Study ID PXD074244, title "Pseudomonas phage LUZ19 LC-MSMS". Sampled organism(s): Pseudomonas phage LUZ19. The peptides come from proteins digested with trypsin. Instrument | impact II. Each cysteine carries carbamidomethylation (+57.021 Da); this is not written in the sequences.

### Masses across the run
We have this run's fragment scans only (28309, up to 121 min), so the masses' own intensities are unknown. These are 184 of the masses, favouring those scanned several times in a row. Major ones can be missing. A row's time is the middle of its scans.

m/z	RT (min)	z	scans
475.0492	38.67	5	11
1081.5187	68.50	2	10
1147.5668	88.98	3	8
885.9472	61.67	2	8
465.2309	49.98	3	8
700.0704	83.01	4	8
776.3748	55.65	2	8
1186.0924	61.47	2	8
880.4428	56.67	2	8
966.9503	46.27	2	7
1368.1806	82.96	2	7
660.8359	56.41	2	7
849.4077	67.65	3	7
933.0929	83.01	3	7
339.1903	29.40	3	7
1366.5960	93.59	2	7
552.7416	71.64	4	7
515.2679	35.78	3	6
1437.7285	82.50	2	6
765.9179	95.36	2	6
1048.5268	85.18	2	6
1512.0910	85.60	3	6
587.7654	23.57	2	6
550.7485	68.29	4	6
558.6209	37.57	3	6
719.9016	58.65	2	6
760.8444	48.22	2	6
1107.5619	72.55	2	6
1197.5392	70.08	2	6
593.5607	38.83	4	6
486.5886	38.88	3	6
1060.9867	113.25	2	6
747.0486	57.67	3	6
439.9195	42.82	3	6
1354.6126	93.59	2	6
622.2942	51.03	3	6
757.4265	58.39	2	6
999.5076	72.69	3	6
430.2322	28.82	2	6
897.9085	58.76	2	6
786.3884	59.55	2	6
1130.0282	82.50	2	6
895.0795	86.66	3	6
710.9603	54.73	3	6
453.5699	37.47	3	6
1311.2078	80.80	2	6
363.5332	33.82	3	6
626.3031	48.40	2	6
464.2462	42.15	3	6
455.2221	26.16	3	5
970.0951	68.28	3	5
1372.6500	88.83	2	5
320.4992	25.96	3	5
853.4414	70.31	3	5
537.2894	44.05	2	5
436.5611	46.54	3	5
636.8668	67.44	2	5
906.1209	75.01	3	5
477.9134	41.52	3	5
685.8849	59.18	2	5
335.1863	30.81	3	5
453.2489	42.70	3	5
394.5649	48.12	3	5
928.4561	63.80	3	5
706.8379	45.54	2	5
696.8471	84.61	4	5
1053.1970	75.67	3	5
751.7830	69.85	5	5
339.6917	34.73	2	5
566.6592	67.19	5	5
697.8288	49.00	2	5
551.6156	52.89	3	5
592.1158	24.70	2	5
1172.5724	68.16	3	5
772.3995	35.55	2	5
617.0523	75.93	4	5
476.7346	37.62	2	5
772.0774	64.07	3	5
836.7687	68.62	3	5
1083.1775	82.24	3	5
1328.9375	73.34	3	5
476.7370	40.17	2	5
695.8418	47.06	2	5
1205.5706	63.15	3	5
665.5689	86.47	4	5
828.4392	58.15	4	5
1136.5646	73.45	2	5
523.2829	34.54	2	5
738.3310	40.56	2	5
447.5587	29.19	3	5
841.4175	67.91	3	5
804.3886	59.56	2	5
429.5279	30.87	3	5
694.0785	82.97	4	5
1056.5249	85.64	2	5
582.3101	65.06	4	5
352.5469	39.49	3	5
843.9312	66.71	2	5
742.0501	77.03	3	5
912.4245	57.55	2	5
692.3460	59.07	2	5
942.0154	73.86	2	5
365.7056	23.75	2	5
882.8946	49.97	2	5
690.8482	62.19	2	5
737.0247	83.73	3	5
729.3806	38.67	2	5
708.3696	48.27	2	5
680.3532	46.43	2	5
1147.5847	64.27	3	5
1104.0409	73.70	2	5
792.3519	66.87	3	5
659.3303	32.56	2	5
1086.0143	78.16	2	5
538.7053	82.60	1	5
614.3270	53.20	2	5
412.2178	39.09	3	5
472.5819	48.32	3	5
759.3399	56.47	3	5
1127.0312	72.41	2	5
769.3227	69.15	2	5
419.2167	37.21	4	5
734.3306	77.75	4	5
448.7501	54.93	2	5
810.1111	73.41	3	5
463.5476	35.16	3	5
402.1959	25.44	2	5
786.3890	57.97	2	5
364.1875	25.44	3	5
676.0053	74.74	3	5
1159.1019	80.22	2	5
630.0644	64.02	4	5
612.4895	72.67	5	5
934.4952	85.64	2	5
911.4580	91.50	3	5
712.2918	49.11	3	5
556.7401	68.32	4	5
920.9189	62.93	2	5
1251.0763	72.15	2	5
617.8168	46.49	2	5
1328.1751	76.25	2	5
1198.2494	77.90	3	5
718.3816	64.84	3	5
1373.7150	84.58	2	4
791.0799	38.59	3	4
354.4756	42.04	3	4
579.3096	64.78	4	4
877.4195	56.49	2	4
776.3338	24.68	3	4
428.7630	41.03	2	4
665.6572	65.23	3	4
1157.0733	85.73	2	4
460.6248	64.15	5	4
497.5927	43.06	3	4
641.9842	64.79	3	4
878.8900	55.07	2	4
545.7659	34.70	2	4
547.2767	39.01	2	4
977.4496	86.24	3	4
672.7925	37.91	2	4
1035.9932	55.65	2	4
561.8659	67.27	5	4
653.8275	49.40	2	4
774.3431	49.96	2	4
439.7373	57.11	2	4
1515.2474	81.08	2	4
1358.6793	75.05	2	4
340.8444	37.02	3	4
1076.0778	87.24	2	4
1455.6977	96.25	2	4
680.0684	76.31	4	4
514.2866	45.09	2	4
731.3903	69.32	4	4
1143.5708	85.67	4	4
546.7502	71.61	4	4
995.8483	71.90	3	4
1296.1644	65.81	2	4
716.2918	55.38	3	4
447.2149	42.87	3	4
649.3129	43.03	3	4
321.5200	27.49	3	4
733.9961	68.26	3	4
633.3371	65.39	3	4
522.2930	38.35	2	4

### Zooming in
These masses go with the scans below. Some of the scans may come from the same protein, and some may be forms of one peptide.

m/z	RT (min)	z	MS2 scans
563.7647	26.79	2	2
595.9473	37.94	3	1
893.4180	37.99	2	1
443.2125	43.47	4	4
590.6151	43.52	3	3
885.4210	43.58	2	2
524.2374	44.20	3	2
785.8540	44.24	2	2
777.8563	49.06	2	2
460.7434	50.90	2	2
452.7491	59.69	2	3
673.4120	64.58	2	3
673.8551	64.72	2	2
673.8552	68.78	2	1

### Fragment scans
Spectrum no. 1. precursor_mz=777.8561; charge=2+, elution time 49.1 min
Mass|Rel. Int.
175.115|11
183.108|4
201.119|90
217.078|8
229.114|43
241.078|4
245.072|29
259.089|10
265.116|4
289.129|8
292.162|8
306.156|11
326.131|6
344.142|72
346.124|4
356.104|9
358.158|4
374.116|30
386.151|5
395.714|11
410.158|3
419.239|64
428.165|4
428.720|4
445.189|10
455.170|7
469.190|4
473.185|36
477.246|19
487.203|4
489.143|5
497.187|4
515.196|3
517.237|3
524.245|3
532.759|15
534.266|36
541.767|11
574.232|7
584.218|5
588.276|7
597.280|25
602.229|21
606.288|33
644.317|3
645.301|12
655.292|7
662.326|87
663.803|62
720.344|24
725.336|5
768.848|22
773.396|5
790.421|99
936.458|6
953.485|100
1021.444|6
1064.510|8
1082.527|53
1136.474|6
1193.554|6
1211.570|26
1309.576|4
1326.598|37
Annotation:
m/z 175.115: y1
m/z 229.114: b2
m/z 289.129: y2-NH3
m/z 306.156: y2
m/z 326.131: b3-H2O
m/z 344.142: b3
m/z 358.158: int. LDE
m/z 374.116: int. DEE
m/z 395.714: y6 2+
m/z 419.239: y3
m/z 445.189: a4
m/z 473.185: b4
m/z 477.246: y7 2+
m/z 487.203: int. LDEE
m/z 517.237: y4-NH3
m/z 532.759: y8-H2O 2+
m/z 534.266: y4
m/z 541.767: y8 2+
m/z 574.232: a5
m/z 584.218: b5-H2O
m/z 597.280: y9-H2O 2+
m/z 602.229: b5
m/z 606.288: y9 2+
m/z 644.317: y5-H2O
m/z 645.301: y5-NH3
m/z 655.292: y10-NH3 2+
m/z 662.326: y5
m/z 663.803: y10 2+
m/z 720.344: y11 2+
m/z 768.848: p-H2O 2+
m/z 773.396: y6-NH3
m/z 790.421: y6
m/z 936.458: y7-NH3
m/z 953.485: y7
m/z 1021.444: b8
m/z 1064.510: y8-H2O
m/z 1082.527: y8
m/z 1136.474: b9
m/z 1193.554: y9-H2O
m/z 1211.570: y9
m/z 1309.576: y10-NH3
m/z 1326.598: y10
Putative peptide: DLDEEYKQDLMR, 99%

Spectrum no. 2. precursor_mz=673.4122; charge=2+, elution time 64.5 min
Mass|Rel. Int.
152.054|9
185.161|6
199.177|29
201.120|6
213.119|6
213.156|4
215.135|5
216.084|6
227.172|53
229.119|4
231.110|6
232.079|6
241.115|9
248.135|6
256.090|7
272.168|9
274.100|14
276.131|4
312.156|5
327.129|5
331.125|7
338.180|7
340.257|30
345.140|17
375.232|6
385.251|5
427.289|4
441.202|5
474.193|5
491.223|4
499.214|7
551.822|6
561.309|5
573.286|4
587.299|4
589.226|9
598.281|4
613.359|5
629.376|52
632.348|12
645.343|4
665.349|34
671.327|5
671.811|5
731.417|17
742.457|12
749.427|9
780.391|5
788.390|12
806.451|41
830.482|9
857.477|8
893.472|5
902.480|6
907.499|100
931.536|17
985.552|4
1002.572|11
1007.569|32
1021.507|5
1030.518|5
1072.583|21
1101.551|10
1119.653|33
Annotation:
m/z 199.177: a2
m/z 227.172: b2
m/z 338.180: y2
m/z 340.257: b3
m/z 427.289: int. LIVT
m/z 551.822: y10-NH3 2+
m/z 749.427: y6
m/z 806.451: y7
m/z 907.499: y8
m/z 1119.653: y10
Putative peptide: LLIVTGNALLYR, 99%
Looks chimeric with: DSAAATVVAWSLR (2+, m/z 673.86): b3 274.100, b4 345.140, y3 375.232, y4 561.309, y5 632.348, y6 731.417, y7 830.482, y8 931.536, y9 1002.572

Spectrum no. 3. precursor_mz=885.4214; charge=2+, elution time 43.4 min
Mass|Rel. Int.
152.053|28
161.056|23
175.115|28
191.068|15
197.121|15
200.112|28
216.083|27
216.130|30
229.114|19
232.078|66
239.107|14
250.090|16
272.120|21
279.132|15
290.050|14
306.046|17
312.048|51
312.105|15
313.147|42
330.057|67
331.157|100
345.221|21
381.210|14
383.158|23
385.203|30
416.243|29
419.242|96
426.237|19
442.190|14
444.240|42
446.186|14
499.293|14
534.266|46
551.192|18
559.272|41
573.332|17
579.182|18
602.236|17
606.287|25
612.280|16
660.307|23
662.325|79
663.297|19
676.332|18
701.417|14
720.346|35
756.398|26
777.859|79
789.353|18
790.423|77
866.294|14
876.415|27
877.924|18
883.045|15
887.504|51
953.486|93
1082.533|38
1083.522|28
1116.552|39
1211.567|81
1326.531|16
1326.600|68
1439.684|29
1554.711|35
Compared with scan 1, the neutral mass is about 215.13 Da heavier. Shared peaks include scan 1's y5, y6, y7, y8, y9, y9 2+, y10 and y11 2+. Moved by the same mass: that scan's b2 to 444.240 (b4 here), b3 to 559.272 (b5 here).
Annotation:
m/z 216.130: b2
m/z 313.147: b3-H2O
m/z 331.157: b3
m/z 419.242: y3
m/z 426.237: b4-H2O
m/z 444.240: b4
m/z 534.266: y4
m/z 559.272: b5
m/z 606.287: y9 2+
m/z 662.325: y5
m/z 720.346: y11 2+
m/z 777.859: y12 2+
m/z 789.353: b13-H2O 2+
m/z 790.423: y6
m/z 876.415: p-H2O 2+
m/z 953.486: y7
m/z 1082.533: y8
m/z 1211.567: y9
m/z 1326.600: y10
m/z 1439.684: y11
m/z 1554.711: y12
Putative peptide: SKDLDEEYKQDLMR, 99%

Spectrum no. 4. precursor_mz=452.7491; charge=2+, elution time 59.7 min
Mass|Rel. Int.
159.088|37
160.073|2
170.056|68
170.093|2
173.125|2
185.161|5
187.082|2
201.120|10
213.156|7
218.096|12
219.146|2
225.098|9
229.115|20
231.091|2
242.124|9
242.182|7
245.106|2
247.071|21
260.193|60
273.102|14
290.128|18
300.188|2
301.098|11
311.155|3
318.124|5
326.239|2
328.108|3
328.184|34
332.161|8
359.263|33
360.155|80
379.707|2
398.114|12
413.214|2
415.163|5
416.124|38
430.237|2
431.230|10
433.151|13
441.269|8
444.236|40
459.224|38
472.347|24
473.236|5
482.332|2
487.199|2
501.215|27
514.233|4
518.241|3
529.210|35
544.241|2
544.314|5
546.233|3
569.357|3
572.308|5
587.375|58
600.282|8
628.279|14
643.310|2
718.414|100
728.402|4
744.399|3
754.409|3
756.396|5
Annotation:
m/z 159.088: immonium W
m/z 260.193: y2
m/z 290.128: a2
m/z 318.124: b2
m/z 326.239: int. IVL
m/z 328.184: int. DIV
m/z 359.263: y3
m/z 360.155: int. MDI
m/z 433.151: b3
m/z 441.269: int. DIVL
m/z 444.236: p-NH3 2+
m/z 459.224: int. MDIV
m/z 472.347: y4
m/z 518.241: a4
m/z 546.233: b4
m/z 569.357: y5-H2O
m/z 587.375: y5
m/z 718.414: y6
Putative peptide: WMDIVLK, 99%

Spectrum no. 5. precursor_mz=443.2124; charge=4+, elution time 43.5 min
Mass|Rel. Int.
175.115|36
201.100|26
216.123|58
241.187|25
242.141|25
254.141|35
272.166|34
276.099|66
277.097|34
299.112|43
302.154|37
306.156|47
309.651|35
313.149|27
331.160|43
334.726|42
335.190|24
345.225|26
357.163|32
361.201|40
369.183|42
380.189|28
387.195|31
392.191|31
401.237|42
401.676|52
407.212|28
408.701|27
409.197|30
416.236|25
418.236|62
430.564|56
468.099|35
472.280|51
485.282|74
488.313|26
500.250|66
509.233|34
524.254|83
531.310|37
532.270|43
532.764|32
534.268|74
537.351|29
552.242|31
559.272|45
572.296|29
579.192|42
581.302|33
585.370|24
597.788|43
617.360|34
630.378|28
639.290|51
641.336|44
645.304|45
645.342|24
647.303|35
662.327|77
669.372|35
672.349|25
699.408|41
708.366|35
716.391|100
The same neutral mass as scan 3, in a different charge state and at about the same time. Shared peaks include scan 3's b3, b5, y4 and y5.
Annotation:
m/z 306.156: y2
m/z 313.149: b3-H2O
m/z 331.160: b3
m/z 532.764: y8-H2O 2+
m/z 534.268: y4
m/z 559.272: b5
m/z 645.304: y5-NH3
m/z 662.327: y5
Putative peptide: SKDLDEEYKQDLMR, 90%

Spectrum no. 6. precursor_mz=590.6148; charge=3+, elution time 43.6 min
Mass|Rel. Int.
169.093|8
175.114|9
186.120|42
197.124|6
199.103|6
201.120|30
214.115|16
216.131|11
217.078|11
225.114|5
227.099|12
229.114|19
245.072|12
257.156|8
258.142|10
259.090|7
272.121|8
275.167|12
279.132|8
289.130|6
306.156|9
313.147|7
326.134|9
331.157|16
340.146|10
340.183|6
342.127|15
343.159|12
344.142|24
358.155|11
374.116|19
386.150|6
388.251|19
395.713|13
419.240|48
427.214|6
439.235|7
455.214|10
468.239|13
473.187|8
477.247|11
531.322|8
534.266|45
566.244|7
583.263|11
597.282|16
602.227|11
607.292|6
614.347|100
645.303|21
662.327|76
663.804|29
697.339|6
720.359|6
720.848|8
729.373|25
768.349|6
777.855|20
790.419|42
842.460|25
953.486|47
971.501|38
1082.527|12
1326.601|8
Same neutral mass as scan 5, at another charge and at about the same time. Shared peaks include scan 5's b3, y2, y4 and y5.
Annotation:
m/z 199.103: b2-NH3
m/z 214.115: b4-NH3 2+
m/z 216.131: b2
m/z 259.090: int. EE
m/z 289.130: y2-NH3
m/z 306.156: y2
m/z 313.147: b3-H2O
m/z 331.157: b3
m/z 344.142: int. DLD
m/z 374.116: int. DEE
m/z 395.713: y6 2+
m/z 419.240: y3
m/z 427.214: b4-NH3
m/z 468.239: y7-H2O 2+
m/z 473.187: int. DLDE
m/z 477.247: y7 2+
m/z 534.266: y4
m/z 597.282: y9-H2O 2+
m/z 645.303: y5-NH3
m/z 662.327: y5
m/z 663.804: y10 2+
m/z 720.359: y11 2+
m/z 777.855: y12 2+
m/z 790.419: y6
m/z 953.486: y7
m/z 1082.527: y8
m/z 1326.601: y10
Putative peptide: SKDLDEEYKQDLMR, 99%

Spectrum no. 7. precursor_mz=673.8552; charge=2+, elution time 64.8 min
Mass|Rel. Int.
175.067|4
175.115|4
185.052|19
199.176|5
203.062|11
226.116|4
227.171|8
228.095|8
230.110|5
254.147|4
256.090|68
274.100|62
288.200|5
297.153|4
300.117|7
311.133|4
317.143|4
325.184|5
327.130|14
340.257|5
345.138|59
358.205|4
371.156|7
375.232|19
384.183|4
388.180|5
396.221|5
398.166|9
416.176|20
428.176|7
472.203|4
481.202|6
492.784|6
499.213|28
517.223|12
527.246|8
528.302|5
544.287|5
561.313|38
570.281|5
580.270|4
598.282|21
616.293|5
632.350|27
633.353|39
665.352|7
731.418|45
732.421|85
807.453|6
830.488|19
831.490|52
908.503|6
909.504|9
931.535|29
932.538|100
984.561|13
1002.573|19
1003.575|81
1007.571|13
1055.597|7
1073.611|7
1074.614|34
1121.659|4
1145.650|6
Annotation:
m/z 185.052: b2-H2O
m/z 203.062: b2
m/z 256.090: b3-H2O
m/z 274.100: b3
m/z 288.200: y2
m/z 317.143: a4
m/z 327.130: b4-H2O
m/z 345.138: b4
m/z 358.205: y3-NH3
m/z 375.232: y3
m/z 388.180: a5
m/z 398.166: b5-H2O
m/z 416.176: b5
m/z 492.784: y9-H2O 2+
m/z 499.213: b6-H2O
m/z 517.223: b6
m/z 528.302: y10-H2O 2+
m/z 544.287: y4-NH3
m/z 561.313: y4
m/z 598.282: b7-H2O
m/z 616.293: b7
m/z 632.350: y5
m/z 665.352: p-NH3 2+
m/z 731.418: y6
m/z 830.488: y7
m/z 931.535: y8
m/z 984.561: y9-H2O
m/z 1002.573: y9
m/z 1055.597: y10-H2O
m/z 1073.611: y10
Putative peptide: DSAAATVVAWSLR, 99%

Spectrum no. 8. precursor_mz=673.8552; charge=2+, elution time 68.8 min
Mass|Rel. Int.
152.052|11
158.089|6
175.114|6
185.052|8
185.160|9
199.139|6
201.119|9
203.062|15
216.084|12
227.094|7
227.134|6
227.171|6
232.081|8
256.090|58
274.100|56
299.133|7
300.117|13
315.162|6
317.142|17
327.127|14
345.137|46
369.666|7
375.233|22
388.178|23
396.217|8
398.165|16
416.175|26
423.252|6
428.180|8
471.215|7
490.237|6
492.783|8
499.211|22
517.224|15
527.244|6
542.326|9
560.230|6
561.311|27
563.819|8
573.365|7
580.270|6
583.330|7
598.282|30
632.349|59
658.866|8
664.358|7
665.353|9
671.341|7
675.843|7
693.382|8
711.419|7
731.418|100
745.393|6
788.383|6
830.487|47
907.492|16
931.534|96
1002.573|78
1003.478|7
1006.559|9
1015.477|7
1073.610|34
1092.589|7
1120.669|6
Same precursor as scan 7, but 4 min later. The peaks in common include scan 7's y3, y4, y5, y6, y7, y8, y9 and y10.
Annotation:
m/z 185.052: b2-H2O
m/z 203.062: b2
m/z 256.090: b3-H2O
m/z 274.100: b3
m/z 315.162: int. AAAT
m/z 317.142: a4
m/z 327.127: b4-H2O
m/z 345.137: b4
m/z 375.233: y3
m/z 388.178: a5
m/z 398.165: b5-H2O
m/z 416.175: b5
m/z 492.783: y9-H2O 2+
m/z 499.211: b6-H2O
m/z 517.224: b6
m/z 561.311: y4
m/z 563.819: y11-H2O 2+
m/z 598.282: b7-H2O
m/z 632.349: y5
m/z 665.353: p-NH3 2+
m/z 731.418: y6
m/z 830.487: y7
m/z 931.534: y8
m/z 1002.573: y9
m/z 1073.610: y10
Putative peptide: DSAAATVVAWSLR, 99%

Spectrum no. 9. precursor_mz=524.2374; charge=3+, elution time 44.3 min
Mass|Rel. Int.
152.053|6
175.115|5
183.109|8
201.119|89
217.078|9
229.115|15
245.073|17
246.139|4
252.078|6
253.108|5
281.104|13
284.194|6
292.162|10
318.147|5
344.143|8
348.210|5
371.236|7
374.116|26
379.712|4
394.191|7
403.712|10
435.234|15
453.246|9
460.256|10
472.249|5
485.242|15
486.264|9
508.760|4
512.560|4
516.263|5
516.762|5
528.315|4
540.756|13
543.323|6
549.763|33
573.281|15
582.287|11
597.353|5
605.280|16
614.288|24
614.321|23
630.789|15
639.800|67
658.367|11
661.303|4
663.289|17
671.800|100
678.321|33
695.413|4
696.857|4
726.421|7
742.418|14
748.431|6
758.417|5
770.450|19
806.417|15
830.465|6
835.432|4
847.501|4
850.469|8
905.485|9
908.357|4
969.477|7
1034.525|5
Compared with scan 1, the neutral mass is about 15.99 Da heavier. The peaks in common include that scan's b2 and b3. Shifted by that mass, divided by the ion's charge: that scan's y3 to 435.234, y5 to 678.321, y6 to 806.417, y6 2+ to 403.712, y7 to 969.477.
Annotation:
m/z 229.115: b2
m/z 344.143: b3
m/z 371.236: y3-CH4SO
m/z 374.116: int. DEE
m/z 403.712: y6 2+
m/z 435.234: y3
m/z 453.246: y7-CH4SO 2+
m/z 485.242: y7 2+
m/z 486.264: y4-CH4SO
m/z 540.756: y8-H2O 2+
m/z 549.763: y8 2+
m/z 582.287: y9-CH4SO 2+
m/z 605.280: y9-H2O 2+
m/z 614.288: y9 2+
m/z 614.321: y5-CH4SO
m/z 639.800: y10-CH4SO 2+
m/z 661.303: y5-NH3
m/z 663.289: y10-NH3 2+
m/z 671.800: y10 2+
m/z 678.321: y5
m/z 742.418: y6-CH4SO
m/z 806.417: y6
m/z 905.485: y7-CH4SO
m/z 969.477: y7
m/z 1034.525: y8-CH4SO
Putative peptide: DLDEEYKQDLM(+15.99)R, 99%

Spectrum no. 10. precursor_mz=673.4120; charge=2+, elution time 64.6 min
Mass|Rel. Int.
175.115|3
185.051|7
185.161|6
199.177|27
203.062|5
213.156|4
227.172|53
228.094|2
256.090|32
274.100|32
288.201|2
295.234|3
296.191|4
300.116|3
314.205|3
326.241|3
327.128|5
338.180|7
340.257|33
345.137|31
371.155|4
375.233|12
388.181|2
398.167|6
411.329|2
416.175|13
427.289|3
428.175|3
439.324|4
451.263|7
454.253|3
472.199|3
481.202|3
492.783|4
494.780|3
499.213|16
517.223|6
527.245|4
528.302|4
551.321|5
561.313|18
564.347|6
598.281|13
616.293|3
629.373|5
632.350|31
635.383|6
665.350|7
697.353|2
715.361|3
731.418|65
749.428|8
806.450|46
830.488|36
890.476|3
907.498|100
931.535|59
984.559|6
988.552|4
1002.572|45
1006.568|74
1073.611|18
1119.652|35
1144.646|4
The same precursor as scan 2 and at about the same time. The peaks in common include scan 2's b2, b3, y2, y6, y7, y8 and y10.
Annotation:
m/z 175.115: y1
m/z 199.177: a2
m/z 227.172: b2
m/z 314.205: int. IVT
m/z 326.241: int. LIV
m/z 338.180: y2
m/z 340.257: b3
m/z 411.329: a4
m/z 427.289: int. LIVT
m/z 439.324: b4
m/z 451.263: y3
m/z 454.253: y8 2+
m/z 494.780: y9-H2O 2+
m/z 551.321: y10-H2O 2+
m/z 564.347: y4
m/z 635.383: y5
m/z 749.428: y6
m/z 806.450: y7
m/z 890.476: y8-NH3
m/z 907.498: y8
m/z 988.552: y9-H2O
m/z 1006.568: y9
m/z 1119.652: y10
Putative peptide: LLIVTGNALLYR, 99%
Looks chimeric with: DSAAATVVAWSLR (2+, m/z 673.86): b3 274.100, y2 288.201, b4 345.137, y3 375.233, b5 416.175, b6 517.223, y4 561.313, b7 616.293, y5 632.350, b8 715.361, y6 731.418, y7 830.488, y8 931.535, y9 1002.572, y10 1073.611, y11 1144.646

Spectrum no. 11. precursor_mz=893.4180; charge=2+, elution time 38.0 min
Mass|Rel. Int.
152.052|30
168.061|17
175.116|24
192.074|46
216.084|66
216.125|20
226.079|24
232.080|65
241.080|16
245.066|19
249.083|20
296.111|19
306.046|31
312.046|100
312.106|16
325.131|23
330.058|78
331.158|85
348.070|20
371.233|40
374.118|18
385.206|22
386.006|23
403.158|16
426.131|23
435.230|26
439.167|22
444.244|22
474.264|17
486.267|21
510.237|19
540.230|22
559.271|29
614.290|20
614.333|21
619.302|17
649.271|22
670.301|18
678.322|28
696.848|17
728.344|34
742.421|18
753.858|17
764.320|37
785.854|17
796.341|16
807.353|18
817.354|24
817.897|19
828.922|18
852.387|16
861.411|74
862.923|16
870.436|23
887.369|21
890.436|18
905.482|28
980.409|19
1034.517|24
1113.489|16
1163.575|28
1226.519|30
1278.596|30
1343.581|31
Compared with scan 3, this peptide measures about 15.99 Da heavier. Shared peaks include that scan's b3, b4 and b5. Moved by the same mass, divided by the ion's charge: that scan's y3 to 435.230, y5 to 678.322, y9 2+ to 614.290, y11 2+ to 728.344, y12 2+ to 785.854.
Annotation:
m/z 175.116: y1
m/z 331.158: b3
m/z 435.230: y3
m/z 444.244: b4
m/z 486.267: y4-CH4SO
m/z 559.271: b5
m/z 614.290: y9 2+
m/z 670.301: b6-H2O
m/z 678.322: y5
m/z 728.344: y11 2+
m/z 742.421: y6-CH4SO
m/z 753.858: y12-CH4SO 2+
m/z 785.854: y12 2+
m/z 817.354: b7
m/z 905.482: y7-CH4SO
m/z 980.409: b8
m/z 1034.517: y8-CH4SO
m/z 1278.596: y10-CH4SO
Putative peptide: SKDLDEEYKQDLM(+15.99)R, 99%

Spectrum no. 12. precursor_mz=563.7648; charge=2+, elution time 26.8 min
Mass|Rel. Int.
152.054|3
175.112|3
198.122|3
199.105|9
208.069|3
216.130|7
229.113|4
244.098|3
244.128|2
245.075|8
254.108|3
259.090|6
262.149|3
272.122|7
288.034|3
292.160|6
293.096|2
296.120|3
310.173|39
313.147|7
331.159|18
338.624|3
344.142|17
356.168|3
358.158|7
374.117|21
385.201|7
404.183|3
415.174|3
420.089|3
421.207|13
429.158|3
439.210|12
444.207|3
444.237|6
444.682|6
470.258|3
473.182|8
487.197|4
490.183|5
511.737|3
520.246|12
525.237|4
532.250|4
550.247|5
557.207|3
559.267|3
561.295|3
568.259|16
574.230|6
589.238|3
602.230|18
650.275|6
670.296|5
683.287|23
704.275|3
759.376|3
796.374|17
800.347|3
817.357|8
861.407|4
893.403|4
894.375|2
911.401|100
Against scan 6, this peptide measures about 643.31 Da lighter. Recurring here: scan 6's b2 and b3. Moved by the same mass: scan 6's y7 to 310.173 (y2 here), y8 to 439.210 (y3 here), y10 to 683.287 (y5 here).
Annotation:
m/z 198.122: b2-H2O
m/z 199.105: b2-NH3
m/z 216.130: b2
m/z 244.128: int. KD
m/z 245.075: int. DE
m/z 259.090: int. EE
m/z 310.173: y2
m/z 313.147: b3-H2O
m/z 331.159: b3
m/z 344.142: int. DLD
m/z 358.158: int. LDE
m/z 374.117: int. DEE
m/z 421.207: y3-H2O
m/z 439.210: y3
m/z 444.237: b4
m/z 473.182: int. DLDE
m/z 511.737: y8-NH3 2+
m/z 520.246: y8 2+
m/z 550.247: y4-H2O
m/z 559.267: b5
m/z 568.259: y4
m/z 670.296: b6-H2O
m/z 683.287: y5
m/z 796.374: y6
m/z 817.357: b7
m/z 893.403: y7-H2O
m/z 894.375: y7-NH3
m/z 911.401: y7
Putative peptide: SKDLDEEYK, 99%

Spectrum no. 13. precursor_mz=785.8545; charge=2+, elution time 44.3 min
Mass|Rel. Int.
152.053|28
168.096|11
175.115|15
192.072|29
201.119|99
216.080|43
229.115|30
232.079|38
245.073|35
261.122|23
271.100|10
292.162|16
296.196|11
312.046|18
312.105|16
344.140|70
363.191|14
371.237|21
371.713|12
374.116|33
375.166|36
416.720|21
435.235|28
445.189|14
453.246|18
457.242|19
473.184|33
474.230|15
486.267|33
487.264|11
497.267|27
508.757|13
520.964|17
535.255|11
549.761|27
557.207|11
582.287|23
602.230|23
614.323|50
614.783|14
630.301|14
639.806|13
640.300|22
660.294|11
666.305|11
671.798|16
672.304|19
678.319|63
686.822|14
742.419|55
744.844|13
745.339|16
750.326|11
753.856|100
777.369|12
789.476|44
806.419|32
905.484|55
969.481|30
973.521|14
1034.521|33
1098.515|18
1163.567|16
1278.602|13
Same neutral mass as scan 9, at another charge and at about the same time. Shared peaks include that scan's b2, b3, y3, y5, y6, y7, y8 2+ and y10 2+.
Annotation:
m/z 175.115: y1
m/z 201.119: a2
m/z 229.115: b2
m/z 344.140: b3
m/z 371.237: y3-CH4SO
m/z 374.116: int. DEE
m/z 435.235: y3
m/z 445.189: a4
m/z 473.184: b4
m/z 486.267: y4-CH4SO
m/z 549.761: y8 2+
m/z 602.230: b5
m/z 614.323: y5-CH4SO
m/z 671.798: y10 2+
m/z 672.304: y10 2+ M+1
m/z 678.319: y5
m/z 742.419: y6-CH4SO
m/z 753.856: p-CH4SO 2+
m/z 806.419: y6
m/z 969.481: y7
m/z 1034.521: y8-CH4SO
m/z 1098.515: y8
m/z 1163.567: y9-CH4SO
Putative peptide: DLDEEYKQDLM(+15.99)R, 99%

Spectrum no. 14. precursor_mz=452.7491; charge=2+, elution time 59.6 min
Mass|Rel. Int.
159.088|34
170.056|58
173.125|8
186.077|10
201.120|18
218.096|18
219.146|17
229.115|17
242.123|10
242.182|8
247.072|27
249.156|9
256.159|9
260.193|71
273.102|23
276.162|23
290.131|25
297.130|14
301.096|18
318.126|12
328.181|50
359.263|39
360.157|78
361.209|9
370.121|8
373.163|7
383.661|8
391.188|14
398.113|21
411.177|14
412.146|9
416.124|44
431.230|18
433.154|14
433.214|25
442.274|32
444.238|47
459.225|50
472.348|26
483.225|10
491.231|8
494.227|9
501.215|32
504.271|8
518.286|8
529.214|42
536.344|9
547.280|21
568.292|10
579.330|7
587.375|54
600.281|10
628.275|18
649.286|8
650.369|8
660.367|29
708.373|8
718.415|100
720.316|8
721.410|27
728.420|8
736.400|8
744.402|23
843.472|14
Same precursor as scan 4 and at about the same time. Shared peaks include that scan's b2, b3, y2, y3, y4, y5 and y6.
Annotation:
m/z 260.193: y2
m/z 290.131: a2
m/z 318.126: b2
m/z 359.263: y3
m/z 360.157: int. MDI
m/z 433.154: b3
m/z 444.238: p-NH3 2+
m/z 459.225: int. MDIV
m/z 472.348: y4
m/z 587.375: y5
m/z 718.415: y6
Putative peptide: WMDIVLK, 99%

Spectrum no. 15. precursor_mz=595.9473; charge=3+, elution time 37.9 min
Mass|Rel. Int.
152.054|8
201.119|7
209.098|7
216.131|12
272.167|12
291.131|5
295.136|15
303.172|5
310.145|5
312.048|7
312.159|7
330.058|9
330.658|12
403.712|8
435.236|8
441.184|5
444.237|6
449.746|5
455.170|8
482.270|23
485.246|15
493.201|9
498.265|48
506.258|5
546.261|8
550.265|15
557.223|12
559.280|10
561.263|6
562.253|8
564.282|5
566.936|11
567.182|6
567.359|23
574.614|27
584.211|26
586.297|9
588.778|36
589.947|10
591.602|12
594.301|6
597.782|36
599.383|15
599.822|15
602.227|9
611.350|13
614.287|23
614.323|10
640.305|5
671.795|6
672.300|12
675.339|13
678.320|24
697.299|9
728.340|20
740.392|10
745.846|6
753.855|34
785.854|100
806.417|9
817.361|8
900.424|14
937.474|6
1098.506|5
The same neutral mass as scan 11, at another charge and at about the same time. Shared peaks include scan 11's b4, b5, b7, y3, y5, y9 2+, y11 2+ and y12 2+.
Annotation:
m/z 216.131: b2
m/z 330.658: y5-H2O 2+
m/z 403.712: y6 2+
m/z 435.236: y3
m/z 444.237: b4
m/z 485.246: y7 2+
m/z 550.265: y4
m/z 559.280: b5
m/z 566.936: y13 3+
m/z 574.614: p-CH4SO 3+
m/z 589.947: p-H2O 3+
m/z 614.287: y9 2+
m/z 614.323: y5-CH4SO
m/z 671.795: y10 2+
m/z 678.320: y5
m/z 728.340: y11 2+
m/z 753.855: y12-CH4SO 2+
m/z 785.854: y12 2+
m/z 806.417: y6
m/z 817.361: b7
m/z 1098.506: y8
Putative peptide: SKDLDEEYKQDLM(+15.99)R, 99%

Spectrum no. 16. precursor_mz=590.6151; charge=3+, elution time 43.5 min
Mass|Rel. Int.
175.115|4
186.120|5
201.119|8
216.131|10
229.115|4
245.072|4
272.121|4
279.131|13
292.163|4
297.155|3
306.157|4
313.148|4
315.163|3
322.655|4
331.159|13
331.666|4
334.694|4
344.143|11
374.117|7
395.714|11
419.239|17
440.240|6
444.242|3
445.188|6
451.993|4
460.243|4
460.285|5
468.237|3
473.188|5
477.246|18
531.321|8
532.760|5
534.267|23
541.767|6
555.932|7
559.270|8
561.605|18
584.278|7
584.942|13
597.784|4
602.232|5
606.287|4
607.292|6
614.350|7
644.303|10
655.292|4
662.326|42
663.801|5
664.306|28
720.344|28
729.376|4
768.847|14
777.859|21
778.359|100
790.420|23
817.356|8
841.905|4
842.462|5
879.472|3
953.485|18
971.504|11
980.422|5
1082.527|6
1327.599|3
The same precursor as scan 6 and at about the same time. The peaks in common include scan 6's y6, y6 2+, y7, y7 2+, y8, y10 2+, y11 2+ and y12 2+.
Annotation:
m/z 216.131: b2
m/z 229.115: int. DL
m/z 292.163: int. YK
m/z 306.157: y2
m/z 313.148: b3-H2O
m/z 331.159: b3
m/z 331.666: y5 2+
m/z 344.143: int. DLD
m/z 374.117: int. DEE
m/z 395.714: y6 2+
m/z 419.239: y3
m/z 444.242: b4
m/z 468.237: y7-H2O 2+
m/z 473.188: int. DLDE
m/z 477.246: y7 2+
m/z 532.760: y8-H2O 2+
m/z 534.267: y4
m/z 541.767: y8 2+
m/z 559.270: b5
m/z 561.605: y13 3+
m/z 584.942: p-NH3 3+
m/z 606.287: y9 2+
m/z 655.292: y10-NH3 2+
m/z 662.326: y5
m/z 663.801: y10 2+
m/z 720.344: y11 2+
m/z 768.847: y12-H2O 2+
m/z 777.859: y12 2+
m/z 790.420: y6
m/z 817.356: b7
m/z 841.905: y13 2+
m/z 953.485: y7
m/z 980.422: b8
m/z 1082.527: y8
Putative peptide: SKDLDEEYKQDLMR, 99%

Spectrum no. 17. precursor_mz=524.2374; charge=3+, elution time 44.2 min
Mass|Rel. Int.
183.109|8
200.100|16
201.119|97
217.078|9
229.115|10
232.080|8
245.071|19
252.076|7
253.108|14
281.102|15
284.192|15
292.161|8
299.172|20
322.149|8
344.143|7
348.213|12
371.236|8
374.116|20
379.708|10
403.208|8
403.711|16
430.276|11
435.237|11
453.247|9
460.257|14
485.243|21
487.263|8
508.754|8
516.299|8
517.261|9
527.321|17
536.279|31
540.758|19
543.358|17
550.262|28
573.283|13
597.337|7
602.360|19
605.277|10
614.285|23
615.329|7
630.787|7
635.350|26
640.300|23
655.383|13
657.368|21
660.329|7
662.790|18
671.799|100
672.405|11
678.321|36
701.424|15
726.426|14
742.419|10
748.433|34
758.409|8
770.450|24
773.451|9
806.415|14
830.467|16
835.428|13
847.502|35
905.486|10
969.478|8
The same precursor as scan 9 and at about the same time. Shared peaks include scan 9's y3, y5, y6, y6 2+, y7, y7 2+, y9 2+ and y10 2+.
Annotation:
m/z 201.119: a2
m/z 229.115: b2
m/z 322.149: y2
m/z 344.143: b3
m/z 371.236: y3-CH4SO
m/z 374.116: int. DEE
m/z 403.711: y6 2+
m/z 435.237: y3
m/z 453.247: y7-CH4SO 2+
m/z 485.243: y7 2+
m/z 540.758: y8-H2O 2+
m/z 550.262: y4
m/z 605.277: y9-H2O 2+
m/z 614.285: y9 2+
m/z 662.790: y10-H2O 2+
m/z 671.799: y10 2+
m/z 678.321: y5
m/z 742.419: y6-CH4SO
m/z 806.415: y6
m/z 905.486: y7-CH4SO
m/z 969.478: y7
Putative peptide: DLDEEYKQDLM(+15.99)R, 99%

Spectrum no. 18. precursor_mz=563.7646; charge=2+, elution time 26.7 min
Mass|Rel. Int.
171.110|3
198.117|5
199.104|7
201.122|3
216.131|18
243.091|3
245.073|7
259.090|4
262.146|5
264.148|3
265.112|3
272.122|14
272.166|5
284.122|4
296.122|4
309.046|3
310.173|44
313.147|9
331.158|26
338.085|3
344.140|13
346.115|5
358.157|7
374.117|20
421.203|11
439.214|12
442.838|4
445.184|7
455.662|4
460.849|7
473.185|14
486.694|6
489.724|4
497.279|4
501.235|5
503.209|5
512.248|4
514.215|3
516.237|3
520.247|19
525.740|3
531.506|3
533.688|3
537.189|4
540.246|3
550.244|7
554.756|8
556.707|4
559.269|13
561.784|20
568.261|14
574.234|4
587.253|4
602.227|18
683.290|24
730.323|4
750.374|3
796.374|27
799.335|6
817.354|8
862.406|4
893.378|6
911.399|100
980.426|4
Same precursor as scan 12 and at about the same time. Recurring here: scan 12's b7, y2, y3, y4, y5, y6, y7 and y8 2+.
Annotation:
m/z 199.104: b2-NH3
m/z 216.131: b2
m/z 245.073: int. DE
m/z 259.090: int. EE
m/z 310.173: y2
m/z 313.147: b3-H2O
m/z 331.158: b3
m/z 344.140: int. DLD
m/z 358.157: int. LDE
m/z 374.117: int. DEE
m/z 421.203: y3-H2O
m/z 439.214: y3
m/z 473.185: int. DLDE
m/z 520.247: y8 2+
m/z 550.244: y4-H2O
m/z 554.756: p-H2O 2+
m/z 559.269: b5
m/z 568.261: y4
m/z 683.290: y5
m/z 796.374: y6
m/z 799.335: b7-H2O
m/z 817.354: b7
m/z 893.378: y7-H2O
m/z 911.399: y7
m/z 980.426: b8
Putative peptide: SKDLDEEYK, 99%

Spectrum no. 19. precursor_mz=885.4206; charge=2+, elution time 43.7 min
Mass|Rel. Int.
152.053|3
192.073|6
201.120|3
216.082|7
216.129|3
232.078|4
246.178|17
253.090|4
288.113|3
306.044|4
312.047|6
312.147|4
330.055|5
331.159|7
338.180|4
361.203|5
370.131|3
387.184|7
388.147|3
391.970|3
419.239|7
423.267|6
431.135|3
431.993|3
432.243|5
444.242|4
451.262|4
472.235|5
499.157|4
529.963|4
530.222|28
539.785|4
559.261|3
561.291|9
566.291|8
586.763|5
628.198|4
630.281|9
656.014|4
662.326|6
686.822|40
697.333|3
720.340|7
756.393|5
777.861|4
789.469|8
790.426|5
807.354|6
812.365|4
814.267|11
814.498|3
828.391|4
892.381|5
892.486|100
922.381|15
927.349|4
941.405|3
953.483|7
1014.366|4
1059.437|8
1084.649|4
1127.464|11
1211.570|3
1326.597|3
The same precursor as scan 3 and at about the same time. Recurring here: that scan's y3, y5, y6, y7, y9, y10, y11 2+ and y12 2+.
Annotation:
m/z 331.159: b3
m/z 419.239: y3
m/z 444.242: b4
m/z 559.261: b5
m/z 662.326: y5
m/z 720.340: y11 2+
m/z 777.861: y12 2+
m/z 790.426: y6
m/z 953.483: y7
m/z 1211.570: y9
m/z 1326.597: y10
Putative peptide: SKDLDEEYKQDLMR, 90%

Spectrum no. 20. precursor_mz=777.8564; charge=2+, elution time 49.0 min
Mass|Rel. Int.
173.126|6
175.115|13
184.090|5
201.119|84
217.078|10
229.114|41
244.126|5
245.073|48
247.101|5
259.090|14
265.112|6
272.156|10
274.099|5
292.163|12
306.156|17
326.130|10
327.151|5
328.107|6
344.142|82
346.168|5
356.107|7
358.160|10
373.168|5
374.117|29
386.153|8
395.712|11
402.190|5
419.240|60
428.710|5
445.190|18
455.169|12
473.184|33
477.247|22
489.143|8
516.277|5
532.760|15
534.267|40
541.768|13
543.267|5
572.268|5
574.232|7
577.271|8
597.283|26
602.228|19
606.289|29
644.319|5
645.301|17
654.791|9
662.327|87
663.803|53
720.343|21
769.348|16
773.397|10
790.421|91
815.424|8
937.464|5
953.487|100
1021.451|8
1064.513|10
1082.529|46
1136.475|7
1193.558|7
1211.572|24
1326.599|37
Same precursor as scan 1 and at about the same time. Shared peaks include that scan's y7 2+, y8, y8 2+, y9, y9 2+, y10, y10 2+ and y11 2+.
Annotation:
m/z 229.114: b2
m/z 259.090: int. EE
m/z 292.163: int. YK
m/z 306.156: y2
m/z 326.130: b3-H2O
m/z 344.142: b3
m/z 356.107: int. DEE-H2O
m/z 358.160: int. LDE
m/z 374.117: int. DEE
m/z 395.712: y6 2+
m/z 419.240: y3
m/z 445.190: a4
m/z 455.169: b4-H2O
m/z 473.184: b4
m/z 477.247: y7 2+
m/z 532.760: y8-H2O 2+
m/z 534.267: y4
m/z 541.768: y8 2+
m/z 574.232: a5
m/z 597.283: y9-H2O 2+
m/z 602.228: b5
m/z 606.289: y9 2+
m/z 644.319: y5-H2O
m/z 645.301: y5-NH3
m/z 654.791: y10-H2O 2+
m/z 662.327: y5
m/z 663.803: y10 2+
m/z 720.343: y11 2+
m/z 769.348: p-NH3 2+
m/z 773.397: y6-NH3
m/z 790.421: y6
m/z 953.487: y7
m/z 1021.451: b8
m/z 1064.513: y8-H2O
m/z 1082.529: y8
m/z 1136.475: b9
m/z 1193.558: y9-H2O
m/z 1211.572: y9
m/z 1326.599: y10
Putative peptide: DLDEEYKQDLMR, 99%

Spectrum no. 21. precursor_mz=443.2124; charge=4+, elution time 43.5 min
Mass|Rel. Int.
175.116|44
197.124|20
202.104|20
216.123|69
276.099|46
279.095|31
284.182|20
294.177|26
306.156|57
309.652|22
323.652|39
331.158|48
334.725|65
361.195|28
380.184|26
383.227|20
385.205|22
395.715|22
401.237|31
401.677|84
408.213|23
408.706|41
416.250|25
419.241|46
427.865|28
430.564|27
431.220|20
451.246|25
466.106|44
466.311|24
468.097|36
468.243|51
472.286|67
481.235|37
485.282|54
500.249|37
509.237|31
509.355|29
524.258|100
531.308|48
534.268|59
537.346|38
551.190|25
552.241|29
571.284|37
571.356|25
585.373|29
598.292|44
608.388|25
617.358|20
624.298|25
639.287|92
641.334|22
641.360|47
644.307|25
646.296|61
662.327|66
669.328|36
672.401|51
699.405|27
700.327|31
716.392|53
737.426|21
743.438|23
Same precursor as scan 5 and at about the same time. The peaks in common include that scan's b3, y2, y4 and y5.
Annotation:
m/z 175.116: y1
m/z 306.156: y2
m/z 331.158: b3
m/z 395.715: y6 2+
m/z 419.241: y3
m/z 468.243: y7-H2O 2+
m/z 534.268: y4
m/z 644.307: y5-H2O
m/z 662.327: y5
Putative peptide: SKDLDEEYKQDLMR, 99%

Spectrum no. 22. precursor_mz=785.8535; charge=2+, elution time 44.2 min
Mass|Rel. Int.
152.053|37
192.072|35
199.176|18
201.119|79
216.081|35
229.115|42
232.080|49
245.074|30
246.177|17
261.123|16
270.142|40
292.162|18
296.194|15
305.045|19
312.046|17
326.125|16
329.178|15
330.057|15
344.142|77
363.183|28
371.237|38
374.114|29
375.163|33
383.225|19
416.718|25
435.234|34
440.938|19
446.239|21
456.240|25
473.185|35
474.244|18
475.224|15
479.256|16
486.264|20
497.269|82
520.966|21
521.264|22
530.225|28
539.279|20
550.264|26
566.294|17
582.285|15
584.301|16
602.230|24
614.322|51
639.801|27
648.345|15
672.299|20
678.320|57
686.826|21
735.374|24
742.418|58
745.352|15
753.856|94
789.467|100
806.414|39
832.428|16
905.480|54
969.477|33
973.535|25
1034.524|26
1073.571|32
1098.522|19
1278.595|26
Same precursor as scan 13 and at about the same time. Recurring here: scan 13's b3, b4, b5, y3, y5, y6, y7 and y8.
Annotation:
m/z 201.119: a2
m/z 229.115: b2
m/z 344.142: b3
m/z 371.237: y3-CH4SO
m/z 435.234: y3
m/z 473.185: b4
m/z 486.264: y4-CH4SO
m/z 550.264: y4
m/z 602.230: b5
m/z 614.322: y5-CH4SO
m/z 678.320: y5
m/z 742.418: y6-CH4SO
m/z 753.856: p-CH4SO 2+
m/z 806.414: y6
m/z 905.480: y7-CH4SO
m/z 969.477: y7
m/z 1034.524: y8-CH4SO
m/z 1098.522: y8
m/z 1278.595: y10-CH4SO
Putative peptide: DLDEEYKQDLM(+15.99)R, 99%

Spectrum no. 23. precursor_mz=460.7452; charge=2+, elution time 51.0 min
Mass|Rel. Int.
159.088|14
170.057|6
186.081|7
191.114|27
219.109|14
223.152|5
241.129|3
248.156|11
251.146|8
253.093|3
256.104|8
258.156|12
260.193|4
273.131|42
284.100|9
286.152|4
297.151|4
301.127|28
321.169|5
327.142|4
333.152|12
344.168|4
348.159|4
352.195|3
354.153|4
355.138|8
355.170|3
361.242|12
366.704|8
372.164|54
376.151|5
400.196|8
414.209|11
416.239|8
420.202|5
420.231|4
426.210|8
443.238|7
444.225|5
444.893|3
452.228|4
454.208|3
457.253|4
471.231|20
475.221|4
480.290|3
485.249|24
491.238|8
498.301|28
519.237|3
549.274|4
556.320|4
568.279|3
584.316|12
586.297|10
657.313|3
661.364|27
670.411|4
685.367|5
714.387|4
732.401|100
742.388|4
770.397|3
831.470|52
Annotation:
m/z 260.193: y2
m/z 452.228: p-NH3 2+
m/z 670.411: y6-CH4SO
Putative peptide: WM(+15.99)DIVLK, 60%; or another sequence or form, 40%

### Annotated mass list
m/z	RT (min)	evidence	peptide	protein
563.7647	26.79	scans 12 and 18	SKDLDEEYK	gp30
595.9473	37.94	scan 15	SKDLDEEYKQDLM(+15.99)R	gp30
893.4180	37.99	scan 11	SKDLDEEYKQDLM(+15.99)R	gp30
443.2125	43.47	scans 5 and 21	SKDLDEEYKQDLMR	gp30
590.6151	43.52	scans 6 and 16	SKDLDEEYKQDLMR	gp30
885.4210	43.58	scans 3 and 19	SKDLDEEYKQDLMR	gp30
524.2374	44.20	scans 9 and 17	DLDEEYKQDLM(+15.99)R	gp30
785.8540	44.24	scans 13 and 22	DLDEEYKQDLM(+15.99)R	gp30
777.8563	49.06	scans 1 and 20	DLDEEYKQDLMR	gp30
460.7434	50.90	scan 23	WM(+15.99)DIVLK (uncertain)	gp30, if the peptide is right
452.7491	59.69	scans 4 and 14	WMDIVLK	gp30
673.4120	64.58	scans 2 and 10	LLIVTGNALLYR	gp30
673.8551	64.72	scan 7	DSAAATVVAWSLR	gp30
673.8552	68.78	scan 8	DSAAATVVAWSLR	gp30

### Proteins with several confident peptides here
- Scans 1, 2, 3, 4, 5, 6, 7, 8, 9, 10, 11, 12, 13, 14, 15, 16, 17, 18, 19, 20, 21 and 22: 6 peptides of Head-tail connector protein (gp30, A9J7B4). These scans cover residues 127-151, 163-169 and 174-187 of its 510 residues. Scan 23 may belong here too.